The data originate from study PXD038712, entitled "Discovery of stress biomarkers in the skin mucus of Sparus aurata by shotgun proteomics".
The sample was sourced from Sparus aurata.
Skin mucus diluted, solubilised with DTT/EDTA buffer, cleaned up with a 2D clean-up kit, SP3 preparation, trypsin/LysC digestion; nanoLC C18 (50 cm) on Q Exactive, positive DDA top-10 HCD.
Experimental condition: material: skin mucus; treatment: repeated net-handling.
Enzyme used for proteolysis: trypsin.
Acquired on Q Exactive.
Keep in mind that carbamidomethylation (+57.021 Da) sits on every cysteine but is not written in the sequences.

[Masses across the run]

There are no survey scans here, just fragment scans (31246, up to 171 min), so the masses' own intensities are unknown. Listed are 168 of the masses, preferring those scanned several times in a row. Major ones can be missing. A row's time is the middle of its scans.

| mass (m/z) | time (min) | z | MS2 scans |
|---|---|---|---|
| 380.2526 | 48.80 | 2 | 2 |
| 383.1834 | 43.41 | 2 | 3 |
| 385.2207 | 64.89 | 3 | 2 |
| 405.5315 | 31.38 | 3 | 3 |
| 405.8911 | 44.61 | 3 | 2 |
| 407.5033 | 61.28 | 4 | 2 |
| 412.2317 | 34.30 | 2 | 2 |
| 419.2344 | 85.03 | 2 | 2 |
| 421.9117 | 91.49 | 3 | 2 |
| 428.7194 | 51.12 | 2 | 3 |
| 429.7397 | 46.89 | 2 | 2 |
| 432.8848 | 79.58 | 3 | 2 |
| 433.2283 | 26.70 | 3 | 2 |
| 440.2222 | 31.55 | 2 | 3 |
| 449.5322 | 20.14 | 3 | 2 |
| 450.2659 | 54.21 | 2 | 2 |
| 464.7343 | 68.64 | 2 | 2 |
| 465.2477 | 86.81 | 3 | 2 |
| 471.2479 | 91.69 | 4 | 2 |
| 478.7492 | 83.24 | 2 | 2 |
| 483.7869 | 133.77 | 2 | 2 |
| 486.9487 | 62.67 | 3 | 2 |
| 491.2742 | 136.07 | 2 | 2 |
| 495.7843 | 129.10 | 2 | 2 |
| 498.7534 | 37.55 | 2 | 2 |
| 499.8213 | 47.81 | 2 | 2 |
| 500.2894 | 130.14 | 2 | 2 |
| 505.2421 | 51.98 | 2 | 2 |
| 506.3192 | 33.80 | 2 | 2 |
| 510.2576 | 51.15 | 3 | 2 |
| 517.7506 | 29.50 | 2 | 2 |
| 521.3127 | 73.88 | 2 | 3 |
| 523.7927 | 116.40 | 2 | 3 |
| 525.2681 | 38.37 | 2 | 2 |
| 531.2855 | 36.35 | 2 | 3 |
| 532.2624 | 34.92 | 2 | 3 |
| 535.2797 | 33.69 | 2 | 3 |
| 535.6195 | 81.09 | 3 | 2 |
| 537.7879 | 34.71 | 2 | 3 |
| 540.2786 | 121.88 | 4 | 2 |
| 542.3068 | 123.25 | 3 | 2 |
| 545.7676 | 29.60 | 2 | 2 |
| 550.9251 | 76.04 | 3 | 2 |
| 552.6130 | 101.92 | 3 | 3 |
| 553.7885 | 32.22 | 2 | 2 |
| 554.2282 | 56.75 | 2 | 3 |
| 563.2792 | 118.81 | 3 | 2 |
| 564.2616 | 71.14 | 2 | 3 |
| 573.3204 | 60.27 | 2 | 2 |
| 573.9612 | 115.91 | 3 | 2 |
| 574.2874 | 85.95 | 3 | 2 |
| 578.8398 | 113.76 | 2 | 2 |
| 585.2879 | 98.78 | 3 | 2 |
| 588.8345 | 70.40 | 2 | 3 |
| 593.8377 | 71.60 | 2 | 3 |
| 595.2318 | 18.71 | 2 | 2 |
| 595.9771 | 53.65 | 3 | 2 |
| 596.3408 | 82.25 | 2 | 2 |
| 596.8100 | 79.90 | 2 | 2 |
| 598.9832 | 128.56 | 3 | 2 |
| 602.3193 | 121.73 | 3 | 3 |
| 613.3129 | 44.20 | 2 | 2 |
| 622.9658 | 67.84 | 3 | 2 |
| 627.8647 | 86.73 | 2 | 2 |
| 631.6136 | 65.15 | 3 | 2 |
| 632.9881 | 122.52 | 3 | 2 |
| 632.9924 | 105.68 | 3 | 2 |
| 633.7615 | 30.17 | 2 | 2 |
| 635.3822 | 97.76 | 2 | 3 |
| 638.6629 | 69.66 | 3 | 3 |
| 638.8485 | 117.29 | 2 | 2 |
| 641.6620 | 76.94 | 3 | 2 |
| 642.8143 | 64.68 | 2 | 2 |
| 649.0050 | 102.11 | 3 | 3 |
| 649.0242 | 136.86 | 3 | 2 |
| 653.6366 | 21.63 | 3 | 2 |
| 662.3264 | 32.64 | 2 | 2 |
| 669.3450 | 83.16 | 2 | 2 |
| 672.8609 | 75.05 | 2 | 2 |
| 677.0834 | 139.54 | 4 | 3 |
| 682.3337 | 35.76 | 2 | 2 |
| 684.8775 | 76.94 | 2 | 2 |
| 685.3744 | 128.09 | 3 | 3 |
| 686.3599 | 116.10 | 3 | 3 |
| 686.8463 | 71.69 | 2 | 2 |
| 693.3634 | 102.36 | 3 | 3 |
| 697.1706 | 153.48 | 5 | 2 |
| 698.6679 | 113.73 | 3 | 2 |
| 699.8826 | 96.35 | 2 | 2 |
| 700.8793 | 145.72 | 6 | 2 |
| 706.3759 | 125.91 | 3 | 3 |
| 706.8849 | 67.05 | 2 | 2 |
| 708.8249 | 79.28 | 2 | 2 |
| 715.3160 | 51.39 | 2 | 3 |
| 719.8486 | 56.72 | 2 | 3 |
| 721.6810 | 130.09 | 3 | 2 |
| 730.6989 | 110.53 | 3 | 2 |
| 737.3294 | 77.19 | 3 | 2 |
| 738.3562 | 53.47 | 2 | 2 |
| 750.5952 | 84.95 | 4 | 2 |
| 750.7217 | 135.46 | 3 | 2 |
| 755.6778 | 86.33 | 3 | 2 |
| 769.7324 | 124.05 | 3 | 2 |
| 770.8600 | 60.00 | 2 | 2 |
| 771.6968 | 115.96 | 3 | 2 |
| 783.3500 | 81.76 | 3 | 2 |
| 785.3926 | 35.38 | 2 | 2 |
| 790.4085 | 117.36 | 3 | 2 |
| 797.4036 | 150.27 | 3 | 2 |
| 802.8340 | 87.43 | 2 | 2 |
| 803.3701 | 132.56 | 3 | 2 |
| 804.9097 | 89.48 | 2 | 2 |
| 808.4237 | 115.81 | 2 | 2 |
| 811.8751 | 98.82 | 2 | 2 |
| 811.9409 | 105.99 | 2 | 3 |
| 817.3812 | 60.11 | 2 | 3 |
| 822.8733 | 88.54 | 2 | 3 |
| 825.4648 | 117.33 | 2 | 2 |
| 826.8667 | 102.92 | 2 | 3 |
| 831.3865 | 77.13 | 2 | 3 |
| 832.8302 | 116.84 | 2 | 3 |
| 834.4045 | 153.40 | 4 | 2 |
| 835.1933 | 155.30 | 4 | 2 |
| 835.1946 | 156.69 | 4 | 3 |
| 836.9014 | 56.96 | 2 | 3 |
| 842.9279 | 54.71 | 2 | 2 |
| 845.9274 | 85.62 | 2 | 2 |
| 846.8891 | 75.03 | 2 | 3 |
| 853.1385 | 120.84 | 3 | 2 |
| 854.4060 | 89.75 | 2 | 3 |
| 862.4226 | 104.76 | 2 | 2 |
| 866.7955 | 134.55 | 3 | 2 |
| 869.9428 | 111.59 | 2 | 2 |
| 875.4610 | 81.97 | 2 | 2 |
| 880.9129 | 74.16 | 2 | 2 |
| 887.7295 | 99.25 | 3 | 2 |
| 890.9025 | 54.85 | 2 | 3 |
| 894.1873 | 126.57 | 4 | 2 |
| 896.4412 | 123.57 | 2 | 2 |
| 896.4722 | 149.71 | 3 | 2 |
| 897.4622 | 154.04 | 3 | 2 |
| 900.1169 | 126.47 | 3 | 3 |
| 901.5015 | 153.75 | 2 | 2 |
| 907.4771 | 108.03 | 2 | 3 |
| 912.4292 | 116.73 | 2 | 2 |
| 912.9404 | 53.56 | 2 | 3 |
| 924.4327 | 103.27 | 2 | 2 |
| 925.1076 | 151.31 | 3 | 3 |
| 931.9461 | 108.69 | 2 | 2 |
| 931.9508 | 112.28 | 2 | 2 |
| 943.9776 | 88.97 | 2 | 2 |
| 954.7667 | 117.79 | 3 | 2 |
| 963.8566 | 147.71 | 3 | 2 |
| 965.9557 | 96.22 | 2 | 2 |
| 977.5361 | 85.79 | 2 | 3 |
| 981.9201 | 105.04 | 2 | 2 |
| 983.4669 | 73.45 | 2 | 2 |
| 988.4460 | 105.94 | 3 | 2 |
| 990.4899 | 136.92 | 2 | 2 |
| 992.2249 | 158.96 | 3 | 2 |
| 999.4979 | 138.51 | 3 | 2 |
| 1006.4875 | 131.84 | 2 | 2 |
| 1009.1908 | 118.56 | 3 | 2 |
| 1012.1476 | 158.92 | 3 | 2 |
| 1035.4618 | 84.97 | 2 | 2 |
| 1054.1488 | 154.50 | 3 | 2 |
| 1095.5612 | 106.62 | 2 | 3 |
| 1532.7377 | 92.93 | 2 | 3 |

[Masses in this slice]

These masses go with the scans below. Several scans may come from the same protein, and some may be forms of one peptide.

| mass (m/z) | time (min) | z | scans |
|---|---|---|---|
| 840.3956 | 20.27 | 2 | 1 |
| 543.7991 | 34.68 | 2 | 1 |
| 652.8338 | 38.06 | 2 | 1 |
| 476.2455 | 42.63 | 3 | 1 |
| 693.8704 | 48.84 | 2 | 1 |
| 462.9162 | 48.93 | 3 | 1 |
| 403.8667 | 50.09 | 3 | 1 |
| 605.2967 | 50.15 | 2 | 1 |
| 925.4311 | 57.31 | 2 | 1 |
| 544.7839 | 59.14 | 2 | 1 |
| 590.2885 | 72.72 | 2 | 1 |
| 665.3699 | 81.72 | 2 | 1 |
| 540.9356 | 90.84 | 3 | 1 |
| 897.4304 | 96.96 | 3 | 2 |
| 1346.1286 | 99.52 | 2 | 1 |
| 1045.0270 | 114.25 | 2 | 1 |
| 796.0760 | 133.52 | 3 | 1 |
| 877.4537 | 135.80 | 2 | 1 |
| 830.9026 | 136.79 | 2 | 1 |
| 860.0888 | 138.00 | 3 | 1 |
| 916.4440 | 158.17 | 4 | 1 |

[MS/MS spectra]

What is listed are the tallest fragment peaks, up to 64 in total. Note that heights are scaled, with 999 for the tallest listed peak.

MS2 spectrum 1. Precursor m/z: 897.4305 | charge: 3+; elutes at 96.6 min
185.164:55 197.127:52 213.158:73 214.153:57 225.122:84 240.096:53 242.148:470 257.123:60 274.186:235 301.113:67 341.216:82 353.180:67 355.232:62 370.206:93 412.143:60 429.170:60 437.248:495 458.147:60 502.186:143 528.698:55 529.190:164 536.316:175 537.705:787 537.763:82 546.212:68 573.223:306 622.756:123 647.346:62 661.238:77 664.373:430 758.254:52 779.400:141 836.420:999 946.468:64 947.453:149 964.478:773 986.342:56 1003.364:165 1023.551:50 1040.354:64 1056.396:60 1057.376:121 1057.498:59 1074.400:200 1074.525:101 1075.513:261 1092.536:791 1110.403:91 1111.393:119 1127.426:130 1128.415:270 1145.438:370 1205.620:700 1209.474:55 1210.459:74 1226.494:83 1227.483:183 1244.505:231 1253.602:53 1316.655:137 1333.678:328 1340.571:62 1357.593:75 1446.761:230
Peaks accounted for:
- y2, 274.19
- y3, 437.25
- y4, 536.32
- y5, 664.37
- y6, 779.40
- y7, 836.42
- y8, 964.48
- y9, 1092.54
- y10, 1205.62
- y11, 1333.68
- y12, 1446.76
- b6, 546.21
- b7, 661.24
- b11, 1003.36
- b12, 1074.40
- b13, 1145.44
- b14, 1244.51
- b15, 1357.59
- y5-NH3, 647.35
- y8-H2O, 946.47
- y8-NH3, 947.45
- y9-H2O, 1074.53
- y9-NH3, 1075.51
- y9-H2O^2+, 537.76
- y11-NH3, 1316.66
- b5-NH3, 458.15
- b6-NH3, 529.19
- b8-NH3, 758.25
- b11-NH3, 986.34
- b12-H2O, 1056.40
- b12-NH3, 1057.38
- b13-H2O, 1127.43
- b13-NH3, 1128.42
- b14-H2O, 1226.49
- b14-NH3, 1227.48
- b15-NH3, 1340.57
- VL-CO internal, 185.16
- VL internal, 213.16
- LQ-CO internal, 214.15
- LQ internal, 242.15
- QQ internal, 257.12
- DNA internal, 301.11
- VLQ internal, 341.22
- LQL internal, 355.23
- QLQ internal, 370.21
- QQGD internal, 429.17
Top candidate: TGSDNADNGGNAAVLQLQQGDQVYVR - 99%

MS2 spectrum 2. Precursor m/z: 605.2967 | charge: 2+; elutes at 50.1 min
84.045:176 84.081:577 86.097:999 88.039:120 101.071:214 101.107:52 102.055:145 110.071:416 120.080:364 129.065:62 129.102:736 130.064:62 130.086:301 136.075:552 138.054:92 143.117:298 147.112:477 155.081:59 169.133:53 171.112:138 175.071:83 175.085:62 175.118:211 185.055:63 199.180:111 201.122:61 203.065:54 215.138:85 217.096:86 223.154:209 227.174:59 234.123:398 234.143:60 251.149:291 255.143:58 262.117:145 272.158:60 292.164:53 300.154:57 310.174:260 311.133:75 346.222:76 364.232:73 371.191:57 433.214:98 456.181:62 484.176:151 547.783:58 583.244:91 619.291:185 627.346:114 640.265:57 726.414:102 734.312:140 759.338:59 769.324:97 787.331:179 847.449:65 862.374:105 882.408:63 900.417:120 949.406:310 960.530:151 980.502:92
Peaks accounted for:
- y1, 147.11
- y2, 310.17
- y5, 627.35
- y6, 726.41
- y10^2+, 547.78
- b2, 203.07
- b5, 484.18
- b6, 583.24
- b7, 640.27
- b8, 787.33
- b9, 900.42
- y1-H2O, 129.10
- y1-NH3, 130.09
- y2-H2O, 292.16
- b2-H2O, 185.06
- b8-H2O, 769.32
- b9-H2O, 882.41
- a1, 88.04
- a2, 175.07
- a5, 456.18
- a8, 759.34
- imm(K-NH3), 84.08
- imm(L/I), 86.10
- imm(K), 101.11
- imm(H), 110.07
- imm(F), 120.08
- imm(Y), 136.08
Top candidate: DSSGHVGFIYK - 99%
Another precursor seems to contribute: NFSQDWSNGR (2+), giving y1 175.12, b2 262.12, y4 433.21, y5 619.29, y7 862.37, y8 949.41

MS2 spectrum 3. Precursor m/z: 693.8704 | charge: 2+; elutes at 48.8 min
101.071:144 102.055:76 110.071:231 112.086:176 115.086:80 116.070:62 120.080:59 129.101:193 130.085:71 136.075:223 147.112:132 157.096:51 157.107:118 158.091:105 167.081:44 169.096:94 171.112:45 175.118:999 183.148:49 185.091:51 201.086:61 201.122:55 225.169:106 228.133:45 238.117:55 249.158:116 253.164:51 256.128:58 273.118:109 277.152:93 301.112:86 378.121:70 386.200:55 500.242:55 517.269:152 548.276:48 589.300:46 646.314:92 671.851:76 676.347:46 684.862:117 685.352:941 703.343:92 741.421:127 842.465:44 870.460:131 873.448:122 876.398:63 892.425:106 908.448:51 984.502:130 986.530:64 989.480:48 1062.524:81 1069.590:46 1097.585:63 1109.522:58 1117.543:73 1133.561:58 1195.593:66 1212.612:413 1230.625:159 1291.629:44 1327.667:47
Peaks accounted for:
- y1, 175.12
- y4, 517.27
- y5, 646.31
- y7, 876.40
- y8, 989.48
- y9, 1117.54
- y10, 1230.63
- b6, 741.42
- b7, 870.46
- b8, 984.50
- b9, 1097.59
- b10, 1212.61
- y1-H2O, 157.11
- y1-NH3, 158.09
- y2-NH3, 273.12
- y3-NH3, 386.20
- y4-NH3, 500.24
- b2-NH3, 253.16
- b10-NH3, 1195.59
- a7, 842.47
- a9, 1069.59
- precursor-H2O^2+, 684.86
- precursor-NH3^2+, 685.35
- NL internal, 228.13
- imm(Q), 101.07
- imm(E), 102.06
- imm(R-NH3), 112.09
Top candidate: RLQLTEENLDR - 99%

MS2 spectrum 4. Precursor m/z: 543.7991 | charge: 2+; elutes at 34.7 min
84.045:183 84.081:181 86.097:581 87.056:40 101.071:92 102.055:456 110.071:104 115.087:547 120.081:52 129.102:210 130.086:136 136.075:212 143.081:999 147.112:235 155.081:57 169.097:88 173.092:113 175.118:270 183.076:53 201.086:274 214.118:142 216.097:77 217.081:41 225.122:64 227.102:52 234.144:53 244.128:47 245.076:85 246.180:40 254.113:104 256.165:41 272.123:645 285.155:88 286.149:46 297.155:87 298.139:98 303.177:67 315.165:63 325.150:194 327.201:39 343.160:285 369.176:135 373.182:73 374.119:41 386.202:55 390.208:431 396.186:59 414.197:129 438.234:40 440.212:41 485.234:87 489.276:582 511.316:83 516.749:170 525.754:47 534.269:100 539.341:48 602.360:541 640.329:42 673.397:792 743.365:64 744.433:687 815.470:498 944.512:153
Peaks accounted for:
- y1, 175.12
- y2, 303.18
- y3, 390.21
- y4, 489.28
- y5, 602.36
- y6, 673.40
- y7, 744.43
- y8, 815.47
- y9, 944.51
- b2, 143.08
- b3, 272.12
- b4, 343.16
- b5, 414.20
- b6, 485.23
- y2-NH3, 286.15
- y3-NH3, 373.18
- b3-H2O, 254.11
- b4-H2O, 325.15
- b5-H2O, 396.19
- a2, 115.09
- a3, 244.13
- a4, 315.17
- a5, 386.20
- AE-CO internal, 173.09
- AE-H2O internal, 183.08
- AE internal, 201.09
- AAA internal, 214.12
- SQ internal, 216.10
- AAL internal, 256.17
- AAAL internal, 327.20
- imm(E-H2O), 84.05
- imm(L/I), 86.10
- imm(Q), 101.07
- imm(E), 102.06
Top candidate: AAEAAALVSQR - 99%

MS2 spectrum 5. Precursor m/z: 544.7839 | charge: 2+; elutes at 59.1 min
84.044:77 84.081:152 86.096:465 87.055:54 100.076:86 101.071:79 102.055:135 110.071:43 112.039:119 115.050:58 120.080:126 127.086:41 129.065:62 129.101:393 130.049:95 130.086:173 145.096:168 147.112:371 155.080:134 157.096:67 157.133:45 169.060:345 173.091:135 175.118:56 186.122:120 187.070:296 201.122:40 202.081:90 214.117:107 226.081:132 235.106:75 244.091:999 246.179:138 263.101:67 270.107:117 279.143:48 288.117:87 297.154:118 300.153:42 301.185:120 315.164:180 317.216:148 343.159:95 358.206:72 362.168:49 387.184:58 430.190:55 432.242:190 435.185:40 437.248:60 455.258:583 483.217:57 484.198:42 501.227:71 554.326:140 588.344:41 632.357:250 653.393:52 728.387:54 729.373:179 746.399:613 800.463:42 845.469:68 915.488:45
Peaks accounted for:
- y1, 147.11
- y2, 246.18
- y3, 317.22
- y4, 432.24
- y6, 632.36
- y7, 746.40
- y8, 845.47
- b1, 130.05
- b2, 187.07
- b3, 244.09
- b4, 343.16
- y1-H2O, 129.10
- y1-NH3, 130.09
- y7-H2O, 728.39
- y7-NH3, 729.37
- b2-H2O, 169.06
- b3-H2O, 226.08
- a1, 102.06
- a4, 315.16
- GG internal, 115.05
- GV internal, 157.10
- VN-CO internal, 186.12
- SI internal, 201.12
- NS internal, 202.08
- VN internal, 214.12
- IDA internal, 300.15
- SIDA internal, 387.18
- NSID internal, 430.19
- imm(K-NH3), 84.08
- imm(L/I), 86.10
- imm(N), 87.06
Top candidate: (+42.01)-SGGVNSIDAVK - 99%
Another precursor seems to contribute: ATDFVVPGPGK (2+), giving b2 173.09, b3 288.12, y3 301.19, y4 358.21, b4 435.19, y5 455.26, y6 554.33, y7 653.39, y8 800.46, y9 915.49

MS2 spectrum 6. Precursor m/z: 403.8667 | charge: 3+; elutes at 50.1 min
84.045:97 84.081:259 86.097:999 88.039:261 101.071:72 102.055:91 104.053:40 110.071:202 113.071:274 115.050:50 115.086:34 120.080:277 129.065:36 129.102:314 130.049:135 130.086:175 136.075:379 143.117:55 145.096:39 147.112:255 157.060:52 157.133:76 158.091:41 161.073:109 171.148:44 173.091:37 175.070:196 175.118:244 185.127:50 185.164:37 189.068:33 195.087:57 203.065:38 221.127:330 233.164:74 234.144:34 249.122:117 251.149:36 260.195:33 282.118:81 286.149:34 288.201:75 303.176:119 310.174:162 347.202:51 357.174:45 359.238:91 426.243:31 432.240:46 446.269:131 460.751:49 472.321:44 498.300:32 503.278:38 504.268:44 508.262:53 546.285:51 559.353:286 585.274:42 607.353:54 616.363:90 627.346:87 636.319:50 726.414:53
Same neutral mass as scan 2, at another charge and at about the same time. The peaks in common include that scan's b2, y1, y2, y5 and y6.
Peaks accounted for:
- y1, 147.11
- y2, 310.17
- y5, 627.35
- y6, 726.41
- y7^2+, 432.24
- y8^2+, 460.75
- y9^2+, 504.27
- b2, 203.07
- y1-H2O, 129.10
- y1-NH3, 130.09
- a1, 88.04
- a2, 175.07
- GH internal, 195.09
- SGH internal, 282.12
- imm(K-NH3), 84.08
- imm(L/I), 86.10
- imm(H), 110.07
- imm(F), 120.08
- imm(Y), 136.08
Top candidate: DSSGHVGFIYK - 99%

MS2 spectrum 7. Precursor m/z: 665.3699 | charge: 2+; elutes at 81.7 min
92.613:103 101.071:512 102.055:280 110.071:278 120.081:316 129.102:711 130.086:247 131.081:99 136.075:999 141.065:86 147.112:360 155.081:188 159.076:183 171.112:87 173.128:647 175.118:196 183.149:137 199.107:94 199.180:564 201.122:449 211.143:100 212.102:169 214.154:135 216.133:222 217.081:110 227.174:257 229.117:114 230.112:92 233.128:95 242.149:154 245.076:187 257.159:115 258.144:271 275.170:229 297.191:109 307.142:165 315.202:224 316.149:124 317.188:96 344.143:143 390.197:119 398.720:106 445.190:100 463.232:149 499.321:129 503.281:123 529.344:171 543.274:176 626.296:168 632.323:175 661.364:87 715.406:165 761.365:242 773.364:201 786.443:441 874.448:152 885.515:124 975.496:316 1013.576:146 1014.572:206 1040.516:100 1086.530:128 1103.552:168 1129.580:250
Peaks accounted for:
- y1, 147.11
- y2, 275.17
- y3, 390.20
- y4, 503.28
- y5, 632.32
- y6, 761.37
- y7, 874.45
- y8, 975.50
- y9, 1103.55
- b2, 227.17
- y1-H2O, 129.10
- y1-NH3, 130.09
- y2-H2O, 257.16
- y2-NH3, 258.14
- y9-NH3, 1086.53
- y9-H2O^2+, 543.27
- a2, 199.18
- imm(Q), 101.07
- imm(E), 102.06
Top candidate: ILQTIEELDQK - 99%
Another precursor seems to contribute: SKVPGFVNAIAPK (2+), giving b2 216.13, b3 315.20, y5 499.32, b7 715.41, b10 1013.58

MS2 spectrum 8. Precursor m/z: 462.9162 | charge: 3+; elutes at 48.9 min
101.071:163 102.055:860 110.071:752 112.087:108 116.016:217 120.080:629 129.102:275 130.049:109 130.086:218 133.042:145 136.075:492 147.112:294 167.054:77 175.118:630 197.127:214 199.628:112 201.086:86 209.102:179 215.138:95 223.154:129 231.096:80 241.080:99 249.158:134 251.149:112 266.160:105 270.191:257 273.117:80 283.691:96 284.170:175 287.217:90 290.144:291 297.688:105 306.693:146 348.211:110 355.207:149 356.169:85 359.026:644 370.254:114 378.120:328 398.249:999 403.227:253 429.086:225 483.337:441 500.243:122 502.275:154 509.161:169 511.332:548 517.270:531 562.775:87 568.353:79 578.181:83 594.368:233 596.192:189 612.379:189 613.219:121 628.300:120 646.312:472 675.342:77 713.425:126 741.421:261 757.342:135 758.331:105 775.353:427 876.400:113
Same neutral mass as scan 3, in a different charge state and at about the same time. Shared peaks include that scan's b6, y1, y4, y5 and y7.
Peaks accounted for:
- y1, 175.12
- y2, 290.14
- y3, 403.23
- y4, 517.27
- y5, 646.31
- y6, 775.35
- y7, 876.40
- b2, 270.19
- b3, 398.25
- b3^2+, 199.63
- b4, 511.33
- b5, 612.38
- b5^2+, 306.69
- b6, 741.42
- y2-NH3, 273.12
- y4-NH3, 500.24
- y5-H2O, 628.30
- y6-H2O, 757.34
- y6-NH3, 758.33
- b5-H2O, 594.37
- b5-H2O^2+, 297.69
- a3, 370.25
- a4, 483.34
- a6, 713.43
- LT-H2O internal, 197.13
- LT internal, 215.14
- TE internal, 231.10
- imm(Q), 101.07
- imm(E), 102.06
- imm(R-NH3), 112.09
Top candidate: RLQLTEENLDR - 99%

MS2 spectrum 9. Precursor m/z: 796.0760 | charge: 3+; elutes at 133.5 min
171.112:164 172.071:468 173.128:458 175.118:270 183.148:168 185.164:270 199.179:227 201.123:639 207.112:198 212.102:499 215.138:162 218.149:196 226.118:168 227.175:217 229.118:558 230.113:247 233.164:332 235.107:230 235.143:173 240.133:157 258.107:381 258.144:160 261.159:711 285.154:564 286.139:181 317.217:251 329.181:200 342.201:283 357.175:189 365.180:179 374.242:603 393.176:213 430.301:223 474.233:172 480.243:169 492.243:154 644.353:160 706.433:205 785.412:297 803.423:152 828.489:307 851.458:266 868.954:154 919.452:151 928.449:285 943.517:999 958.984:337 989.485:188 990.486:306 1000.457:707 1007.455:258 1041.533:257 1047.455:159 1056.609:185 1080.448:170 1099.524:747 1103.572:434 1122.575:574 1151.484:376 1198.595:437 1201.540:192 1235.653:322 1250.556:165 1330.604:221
Peaks accounted for:
- y3, 317.22
- y4, 430.30
- y8, 828.49
- y9, 943.52
- y10, 1056.61
- b2, 172.07
- b3, 285.15
- b8, 928.45
- b9, 1041.53
- b11, 1330.60
Top candidate: NGLLTEHYICEIN(+0.98)GQNVIGLK - 90%

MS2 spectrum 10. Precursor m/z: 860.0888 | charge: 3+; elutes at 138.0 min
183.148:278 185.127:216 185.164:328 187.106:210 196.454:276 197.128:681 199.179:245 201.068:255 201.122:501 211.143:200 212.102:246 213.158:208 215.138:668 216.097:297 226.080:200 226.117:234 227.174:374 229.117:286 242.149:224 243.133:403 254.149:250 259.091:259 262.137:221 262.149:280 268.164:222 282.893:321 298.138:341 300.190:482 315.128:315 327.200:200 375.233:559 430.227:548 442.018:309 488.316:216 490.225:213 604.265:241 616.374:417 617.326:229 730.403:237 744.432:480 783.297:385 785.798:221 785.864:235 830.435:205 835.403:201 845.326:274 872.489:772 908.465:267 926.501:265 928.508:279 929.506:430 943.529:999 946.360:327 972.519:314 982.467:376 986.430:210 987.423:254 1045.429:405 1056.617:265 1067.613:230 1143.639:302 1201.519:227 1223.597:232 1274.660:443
Peaks accounted for:
- y2, 262.15
- y3, 375.23
- y4, 488.32
- y5, 616.37
- y6, 744.43
- y7, 872.49
- y8, 943.53
- y9, 1056.62
- y10, 1143.64
- y8-NH3, 926.50
Top candidate: AKEEITNMEEEMSLAQQQLLSR - 90%

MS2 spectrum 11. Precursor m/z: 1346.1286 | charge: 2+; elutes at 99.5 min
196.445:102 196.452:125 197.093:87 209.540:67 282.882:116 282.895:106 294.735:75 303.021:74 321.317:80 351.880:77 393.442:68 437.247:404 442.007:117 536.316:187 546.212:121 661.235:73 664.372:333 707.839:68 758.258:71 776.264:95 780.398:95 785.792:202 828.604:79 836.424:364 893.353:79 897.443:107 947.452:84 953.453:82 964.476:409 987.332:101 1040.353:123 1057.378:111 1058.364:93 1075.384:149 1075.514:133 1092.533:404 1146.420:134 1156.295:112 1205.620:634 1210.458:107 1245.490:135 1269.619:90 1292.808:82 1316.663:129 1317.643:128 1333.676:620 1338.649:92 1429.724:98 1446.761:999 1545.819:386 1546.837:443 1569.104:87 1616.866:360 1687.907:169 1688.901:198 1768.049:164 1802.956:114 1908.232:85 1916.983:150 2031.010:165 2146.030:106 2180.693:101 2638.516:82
Against scan 1, this peptide measures about 0.97 Da heavier. The peaks in common include that scan's y4, y5, y7, y8, y9, y10, y11 and y12. Moved by the same mass: that scan's b12 to 1075.38, b13 to 1146.42, b14 to 1245.49.
Peaks accounted for:
- y3, 437.25
- y4, 536.32
- y5, 664.37
- y7, 836.42
- y8, 964.48
- y9, 1092.53
- y10, 1205.62
- y11, 1333.68
- y12, 1446.76
- y13, 1545.82
- y14, 1616.87
- y15, 1687.91
- y19, 2031.01
- y20, 2146.03
- b6, 546.21
- b7, 661.24
- b8, 776.26
- b12, 1075.38
- b13, 1146.42
- b14, 1245.49
- y8-NH3, 947.45
- y9-NH3, 1075.51
- y12-NH3, 1429.72
- b8-H2O, 758.26
- b11-NH3, 987.33
- b12-H2O, 1057.38
- b12-NH3, 1058.36
- y15 13C, 1688.90
Top candidate: TGSDNADN(+0.98)GGNAAVLQLQQGDQVYVR - 95%

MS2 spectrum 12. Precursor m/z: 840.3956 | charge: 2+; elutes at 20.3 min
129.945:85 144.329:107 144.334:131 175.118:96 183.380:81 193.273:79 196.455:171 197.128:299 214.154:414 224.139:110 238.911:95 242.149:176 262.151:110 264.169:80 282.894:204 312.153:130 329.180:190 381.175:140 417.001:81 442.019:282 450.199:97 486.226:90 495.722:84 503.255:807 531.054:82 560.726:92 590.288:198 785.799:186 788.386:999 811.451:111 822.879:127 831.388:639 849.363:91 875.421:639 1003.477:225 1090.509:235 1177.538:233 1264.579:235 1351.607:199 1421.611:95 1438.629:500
Peaks accounted for:
- y1, 175.12
- y2, 262.15
- y8, 788.39
- y9, 875.42
- y10, 1003.48
- y13, 1264.58
- y14, 1351.61
- y15, 1438.63
- b2, 242.15
- b3, 329.18
- b5, 503.26
- b6, 590.29
- b11, 1090.51
- b12, 1177.54
- y15-NH3, 1421.61
- b2-H2O, 224.14
- b3-NH3, 312.15
- b5-NH3, 486.23
- a2, 214.15
- precursor-H2O^2+, 831.39
Top candidate: QLSSSSSQSPTSPGSSR - 99%

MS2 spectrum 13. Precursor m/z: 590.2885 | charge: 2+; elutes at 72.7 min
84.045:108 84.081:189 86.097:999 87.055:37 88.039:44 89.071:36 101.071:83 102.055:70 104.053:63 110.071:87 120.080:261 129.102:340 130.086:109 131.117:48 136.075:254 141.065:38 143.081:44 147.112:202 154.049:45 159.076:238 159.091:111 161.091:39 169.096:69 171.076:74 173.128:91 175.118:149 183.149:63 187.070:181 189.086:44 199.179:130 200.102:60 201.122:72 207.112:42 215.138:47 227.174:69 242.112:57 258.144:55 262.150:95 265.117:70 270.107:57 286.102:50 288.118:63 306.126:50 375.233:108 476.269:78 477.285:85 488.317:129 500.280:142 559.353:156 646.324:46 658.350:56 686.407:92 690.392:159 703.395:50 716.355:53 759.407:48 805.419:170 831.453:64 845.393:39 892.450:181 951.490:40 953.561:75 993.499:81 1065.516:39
Peaks accounted for:
- y1, 175.12
- y2, 262.15
- y3, 375.23
- y4, 488.32
- y5, 559.35
- y6, 690.39
- y7, 805.42
- y8, 892.45
- y9, 993.50
- b2, 187.07
- b3, 288.12
- b3-H2O, 270.11
- a1, 88.04
- a2, 159.08
- TS-CO internal, 161.09
- TS-H2O internal, 171.08
- IS-CO internal, 173.13
- TS internal, 189.09
- II-CO internal, 199.18
- IS internal, 201.12
- II internal, 227.17
- imm(L/I), 86.10
- imm(M), 104.05
Top candidate: DATSDMAIISR - 99%

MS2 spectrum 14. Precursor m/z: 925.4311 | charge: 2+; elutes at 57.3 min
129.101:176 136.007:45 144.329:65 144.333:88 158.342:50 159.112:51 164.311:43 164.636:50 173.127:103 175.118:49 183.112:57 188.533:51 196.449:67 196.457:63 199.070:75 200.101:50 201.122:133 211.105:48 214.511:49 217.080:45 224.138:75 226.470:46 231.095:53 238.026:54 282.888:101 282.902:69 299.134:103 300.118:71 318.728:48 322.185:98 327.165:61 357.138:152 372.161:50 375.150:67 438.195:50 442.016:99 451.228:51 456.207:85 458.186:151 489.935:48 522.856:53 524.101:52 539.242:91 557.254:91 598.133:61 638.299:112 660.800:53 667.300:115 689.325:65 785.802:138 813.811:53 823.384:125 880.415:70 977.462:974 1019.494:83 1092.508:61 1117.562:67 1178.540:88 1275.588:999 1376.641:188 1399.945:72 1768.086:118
Peaks accounted for:
- y1, 175.12
- y2, 322.19
- y3, 451.23
- y5, 667.30
- y7, 823.38
- y8, 880.42
- y9, 977.46
- y11, 1178.54
- y12, 1275.59
- y12^2+, 638.30
- y13, 1376.64
- b2, 201.12
- b2-H2O, 183.11
- b4-H2O, 327.17
- b5-H2O, 456.21
- b6-H2O, 557.25
- a2, 173.13
- SE-H2O internal, 199.07
- SE internal, 217.08
- ET internal, 231.10
- PSN internal, 299.13
- TGSE internal, 375.15
Top candidate: VTGSETPSNPGGVSEEFR - 99%

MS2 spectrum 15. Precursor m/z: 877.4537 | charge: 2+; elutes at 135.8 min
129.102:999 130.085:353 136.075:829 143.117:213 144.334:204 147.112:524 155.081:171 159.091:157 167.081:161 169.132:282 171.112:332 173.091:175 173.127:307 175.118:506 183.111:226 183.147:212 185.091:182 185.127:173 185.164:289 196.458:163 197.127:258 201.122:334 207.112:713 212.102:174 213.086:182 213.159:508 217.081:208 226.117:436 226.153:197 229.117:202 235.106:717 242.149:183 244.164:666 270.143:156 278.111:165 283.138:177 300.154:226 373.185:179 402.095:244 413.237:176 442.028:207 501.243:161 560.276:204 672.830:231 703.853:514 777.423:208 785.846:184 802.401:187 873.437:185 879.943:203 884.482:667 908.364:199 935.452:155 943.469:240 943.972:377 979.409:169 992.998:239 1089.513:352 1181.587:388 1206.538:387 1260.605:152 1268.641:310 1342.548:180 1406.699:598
Peaks accounted for:
- y8, 777.42
- y11, 1181.59
- y13, 1406.70
- y13^2+, 703.85
- b2, 235.11
- a2, 207.11
Top candidate: SFIPQFQEGAFANGKL - 90%
Another precursor seems to contribute: AVELLSEVVQNCSLSEAEIEQQR (3+), giving b2 171.11, y1 175.12, b3 300.15, b4 413.24, y4 560.28, y6 802.40, y7 873.44, y9 1089.51

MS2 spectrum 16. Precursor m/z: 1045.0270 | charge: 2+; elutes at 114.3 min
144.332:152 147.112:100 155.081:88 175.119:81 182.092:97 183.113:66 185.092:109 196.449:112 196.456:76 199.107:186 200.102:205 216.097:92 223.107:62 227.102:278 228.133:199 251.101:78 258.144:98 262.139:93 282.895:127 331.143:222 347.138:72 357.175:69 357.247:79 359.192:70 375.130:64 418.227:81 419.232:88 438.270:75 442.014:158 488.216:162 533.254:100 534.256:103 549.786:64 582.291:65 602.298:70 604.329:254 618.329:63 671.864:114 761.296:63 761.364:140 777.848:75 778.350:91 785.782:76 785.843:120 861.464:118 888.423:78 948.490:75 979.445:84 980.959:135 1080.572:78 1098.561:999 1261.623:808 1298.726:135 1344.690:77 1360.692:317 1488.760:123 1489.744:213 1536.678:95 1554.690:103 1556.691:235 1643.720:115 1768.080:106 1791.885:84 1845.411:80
Peaks accounted for:
- y1, 175.12
- y5, 602.30
- y8, 888.42
- y10, 1098.56
- y10^2+, 549.79
- y11, 1261.62
- y12, 1360.69
- y13, 1488.76
- b5, 488.22
- GMDA internal, 375.13
Top candidate: IGMDALQVYPISQANANQR - 90%

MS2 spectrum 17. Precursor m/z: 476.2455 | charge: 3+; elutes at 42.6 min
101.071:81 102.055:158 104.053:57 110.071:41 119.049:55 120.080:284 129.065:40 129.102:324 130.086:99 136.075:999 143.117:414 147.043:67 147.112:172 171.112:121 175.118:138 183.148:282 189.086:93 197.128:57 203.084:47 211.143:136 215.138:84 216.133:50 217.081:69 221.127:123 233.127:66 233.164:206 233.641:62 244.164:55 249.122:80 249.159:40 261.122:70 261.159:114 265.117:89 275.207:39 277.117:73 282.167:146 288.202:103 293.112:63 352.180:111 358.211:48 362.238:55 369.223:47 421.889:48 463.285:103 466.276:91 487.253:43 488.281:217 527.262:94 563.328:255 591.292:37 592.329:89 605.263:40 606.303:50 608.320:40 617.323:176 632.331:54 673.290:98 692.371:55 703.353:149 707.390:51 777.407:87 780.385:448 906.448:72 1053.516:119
Peaks accounted for:
- y1, 147.11
- y2, 275.21
- y3, 362.24
- y4, 463.29
- y5, 592.33
- y7, 777.41
- y8, 906.45
- y9, 1053.52
- y9^2+, 527.26
- y11^2+, 632.33
- y11^3+, 421.89
- b2, 261.12
- y1-H2O, 129.10
- y1-NH3, 130.09
- y6-NH3, 703.35
- y6-NH3^2+, 352.18
- a2, 233.13
- PIF internal, 358.21
- PIFE internal, 487.25
- imm(Q), 101.07
- imm(E), 102.06
- imm(F), 120.08
- imm(Y), 136.08
Top candidate: YPIFEGQETSKK - 99%

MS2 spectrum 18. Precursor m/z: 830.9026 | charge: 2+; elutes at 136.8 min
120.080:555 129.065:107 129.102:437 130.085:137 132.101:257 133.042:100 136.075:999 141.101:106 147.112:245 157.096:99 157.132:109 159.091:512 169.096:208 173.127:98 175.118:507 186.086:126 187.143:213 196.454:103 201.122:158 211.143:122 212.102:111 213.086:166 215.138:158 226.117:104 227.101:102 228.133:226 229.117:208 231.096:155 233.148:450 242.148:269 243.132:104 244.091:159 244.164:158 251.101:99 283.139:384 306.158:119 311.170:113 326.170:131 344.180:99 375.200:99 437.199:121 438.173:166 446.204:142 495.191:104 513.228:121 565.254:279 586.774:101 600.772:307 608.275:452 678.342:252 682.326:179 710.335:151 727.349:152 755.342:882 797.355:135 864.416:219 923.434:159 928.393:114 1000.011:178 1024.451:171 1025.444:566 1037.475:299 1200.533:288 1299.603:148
Peaks accounted for:
- y1, 132.10
- y2, 233.15
- b4, 438.17
- b5, 495.19
- b6, 608.28
- b7, 755.34
- b9, 923.43
- b10, 1037.48
- b11, 1200.53
- b11^2+, 600.77
- b12, 1299.60
- y2-H2O, 215.14
- y3-H2O, 344.18
- a7, 727.35
- PAN internal, 283.14
- imm(F), 120.08
- imm(Y), 136.08
Top candidate: DGHQGLFPANYVETI - 99%

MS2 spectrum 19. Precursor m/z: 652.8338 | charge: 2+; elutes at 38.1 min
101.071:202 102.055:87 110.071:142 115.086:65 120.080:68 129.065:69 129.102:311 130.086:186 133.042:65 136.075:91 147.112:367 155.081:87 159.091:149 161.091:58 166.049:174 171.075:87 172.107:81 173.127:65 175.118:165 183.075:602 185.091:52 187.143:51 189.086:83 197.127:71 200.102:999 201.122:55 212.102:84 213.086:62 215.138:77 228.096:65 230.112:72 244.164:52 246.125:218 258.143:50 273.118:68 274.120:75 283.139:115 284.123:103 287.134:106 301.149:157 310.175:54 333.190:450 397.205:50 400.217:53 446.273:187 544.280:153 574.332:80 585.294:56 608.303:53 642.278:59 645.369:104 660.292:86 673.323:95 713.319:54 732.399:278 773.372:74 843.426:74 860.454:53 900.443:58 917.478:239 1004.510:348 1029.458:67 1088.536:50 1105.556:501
Peaks accounted for:
- y1, 147.11
- y2, 333.19
- y3, 446.27
- y4, 574.33
- y5, 645.37
- y6, 732.40
- y7, 860.45
- y8, 917.48
- y9, 1004.51
- y10, 1105.56
- b2, 200.10
- b3, 301.15
- b7, 660.29
- y1-H2O, 129.10
- y1-NH3, 130.09
- y7-NH3, 843.43
- y8-NH3, 900.44
- y10-NH3, 1088.54
- y10-H2O^2+, 544.28
- y11-H2O^2+, 608.30
- b2-NH3, 183.08
- b3-H2O, 283.14
- b3-NH3, 284.12
- b7-H2O, 642.28
- b8-H2O, 713.32
- a2, 172.11
- TS-CO internal, 161.09
- TS-H2O internal, 171.08
- TS internal, 189.09
- QT-H2O internal, 212.10
- QT internal, 230.11
- SGQ internal, 273.12
- QSA internal, 287.13
- SAQI internal, 400.22
- imm(Q), 101.07
- imm(W), 159.09
Top candidate: AQTSGQSAQIWK - 99%

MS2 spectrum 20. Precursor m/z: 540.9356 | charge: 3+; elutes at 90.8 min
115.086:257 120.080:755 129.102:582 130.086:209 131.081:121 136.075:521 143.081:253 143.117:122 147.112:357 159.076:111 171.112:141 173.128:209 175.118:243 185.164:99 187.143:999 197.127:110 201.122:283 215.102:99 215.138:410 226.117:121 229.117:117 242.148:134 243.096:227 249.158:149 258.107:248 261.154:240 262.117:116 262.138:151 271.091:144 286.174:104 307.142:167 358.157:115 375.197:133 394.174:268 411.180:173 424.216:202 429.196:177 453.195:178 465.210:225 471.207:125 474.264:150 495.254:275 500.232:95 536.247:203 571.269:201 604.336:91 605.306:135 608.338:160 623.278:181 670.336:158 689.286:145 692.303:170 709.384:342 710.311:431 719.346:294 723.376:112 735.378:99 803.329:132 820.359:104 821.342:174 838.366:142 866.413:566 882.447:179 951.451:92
Peaks accounted for:
- y1, 147.11
- y2, 307.14
- y3, 394.17
- y4, 465.21
- y5, 536.25
- y6, 623.28
- y7, 710.31
- y8, 838.37
- y9, 951.45
- b2, 143.08
- b3, 258.11
- b5, 500.23
- b6, 571.27
- b7, 670.34
- y1-H2O, 129.10
- y1-NH3, 130.09
- y7-H2O, 692.30
- y8-H2O, 820.36
- y8-NH3, 821.34
- a2, 115.09
- DLE internal, 358.16
- ADLE internal, 429.20
Top candidate: AADLEAVIQSSAASCK - 99%

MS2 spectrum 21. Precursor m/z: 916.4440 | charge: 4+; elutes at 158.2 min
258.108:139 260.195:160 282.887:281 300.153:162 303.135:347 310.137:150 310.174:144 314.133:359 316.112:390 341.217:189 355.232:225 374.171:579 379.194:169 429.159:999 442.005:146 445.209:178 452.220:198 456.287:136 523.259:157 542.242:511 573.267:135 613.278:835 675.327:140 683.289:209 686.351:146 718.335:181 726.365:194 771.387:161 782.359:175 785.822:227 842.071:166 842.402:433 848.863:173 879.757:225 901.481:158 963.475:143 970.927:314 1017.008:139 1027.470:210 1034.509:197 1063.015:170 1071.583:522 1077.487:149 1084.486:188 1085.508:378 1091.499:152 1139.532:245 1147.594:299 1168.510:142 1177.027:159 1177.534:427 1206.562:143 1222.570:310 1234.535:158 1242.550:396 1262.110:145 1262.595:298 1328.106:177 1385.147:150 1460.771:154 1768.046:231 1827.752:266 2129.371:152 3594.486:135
Peaks accounted for: no assignments
Top candidate: unidentified

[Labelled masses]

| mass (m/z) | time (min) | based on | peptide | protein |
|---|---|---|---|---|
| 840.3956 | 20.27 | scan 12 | QLSSSSSQSPTSPGSSR | si:dkey-40c11.2 |
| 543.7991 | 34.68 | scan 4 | AAEAAALVSQR | si:dkey-40c11.2 |
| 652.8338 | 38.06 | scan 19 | AQTSGQSAQIWK | GARS1 |
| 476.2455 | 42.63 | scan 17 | YPIFEGQETSKK | GARS1 |
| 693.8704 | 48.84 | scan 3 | RLQLTEENLDR | Tropomyosin alpha-3 chain-like (A0A671UX99) |
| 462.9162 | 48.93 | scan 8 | RLQLTEENLDR | Tropomyosin alpha-3 chain-like (A0A671UX99) |
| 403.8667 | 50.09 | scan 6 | DSSGHVGFIYK | sdcbp2 |
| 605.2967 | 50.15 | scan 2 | DSSGHVGFIYK | sdcbp2 |
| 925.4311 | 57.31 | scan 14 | VTGSETPSNPGGVSEEFR | DHX38 |
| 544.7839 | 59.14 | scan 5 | (+42.01)-SGGVNSIDAVK | Tropomyosin alpha-3 chain-like (A0A671UX99) |
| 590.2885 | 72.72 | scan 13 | DATSDMAIISR | DHX38 |
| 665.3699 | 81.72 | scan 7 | ILQTIEELDQK | SMC2 |
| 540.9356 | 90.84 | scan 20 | AADLEAVIQSSAASCK | RNF114 |
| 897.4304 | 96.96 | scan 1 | TGSDNADNGGNAAVLQLQQGDQVYVR | Complement C1q-like protein 4 (A0A671VX03) |
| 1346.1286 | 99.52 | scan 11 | TGSDNADN(+0.98)GGNAAVLQLQQGDQVYVR | Complement C1q-like protein 4 (A0A671VX03) |
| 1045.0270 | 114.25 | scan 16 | IGMDALQVYPISQANANQR | DHX38 |
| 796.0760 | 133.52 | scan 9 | NGLLTEHYICEIN(+0.98)GQNVIGLK | sdcbp2 |
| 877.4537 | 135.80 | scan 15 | SFIPQFQEGAFANGKL | BABAM2 |
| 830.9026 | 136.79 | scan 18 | DGHQGLFPANYVETI | si:dkey-40c11.2 |
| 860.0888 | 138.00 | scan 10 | AKEEITNMEEEMSLAQQQLLSR | DHX38 |
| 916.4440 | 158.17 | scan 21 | unlabelled | - |

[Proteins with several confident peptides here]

- Scans 2, 6 and 9: 2 peptides of Syndecan binding protein (syntenin) 2 (sdcbp2, A0A671WV36). These scans cover residues 208-218 and 234-254 of its 302 residues.
- Scans 3, 5 and 8: 2 peptides of Tropomyosin alpha-3 chain-like (LOC115581997, A0A671UX99). These scans cover residues 2-12 and 56-66 of its 249 residues.
- Scans 4, 12 and 18: 3 peptides of Drebrin (si:dkey-40c11.2, A0A671Y814). These scans cover residues 276-286, 296-312 and 709-723 of its 723 residues.
- Scans 10, 13, 14 and 16: 4 peptides of Pre-mRNA-splicing factor ATP-dependent RNA helicase PRP16 (DHX38, A0A671XNM7). These scans cover residues 117-134, 465-475, 869-887 and 1199-1220 of its 1261 residues.
- Scans 17 and 19: 2 peptides of Glycine--tRNA ligase (GARS1, A0A671WEN4). These scans cover residues 389-400 and 732-743 of its 748 residues.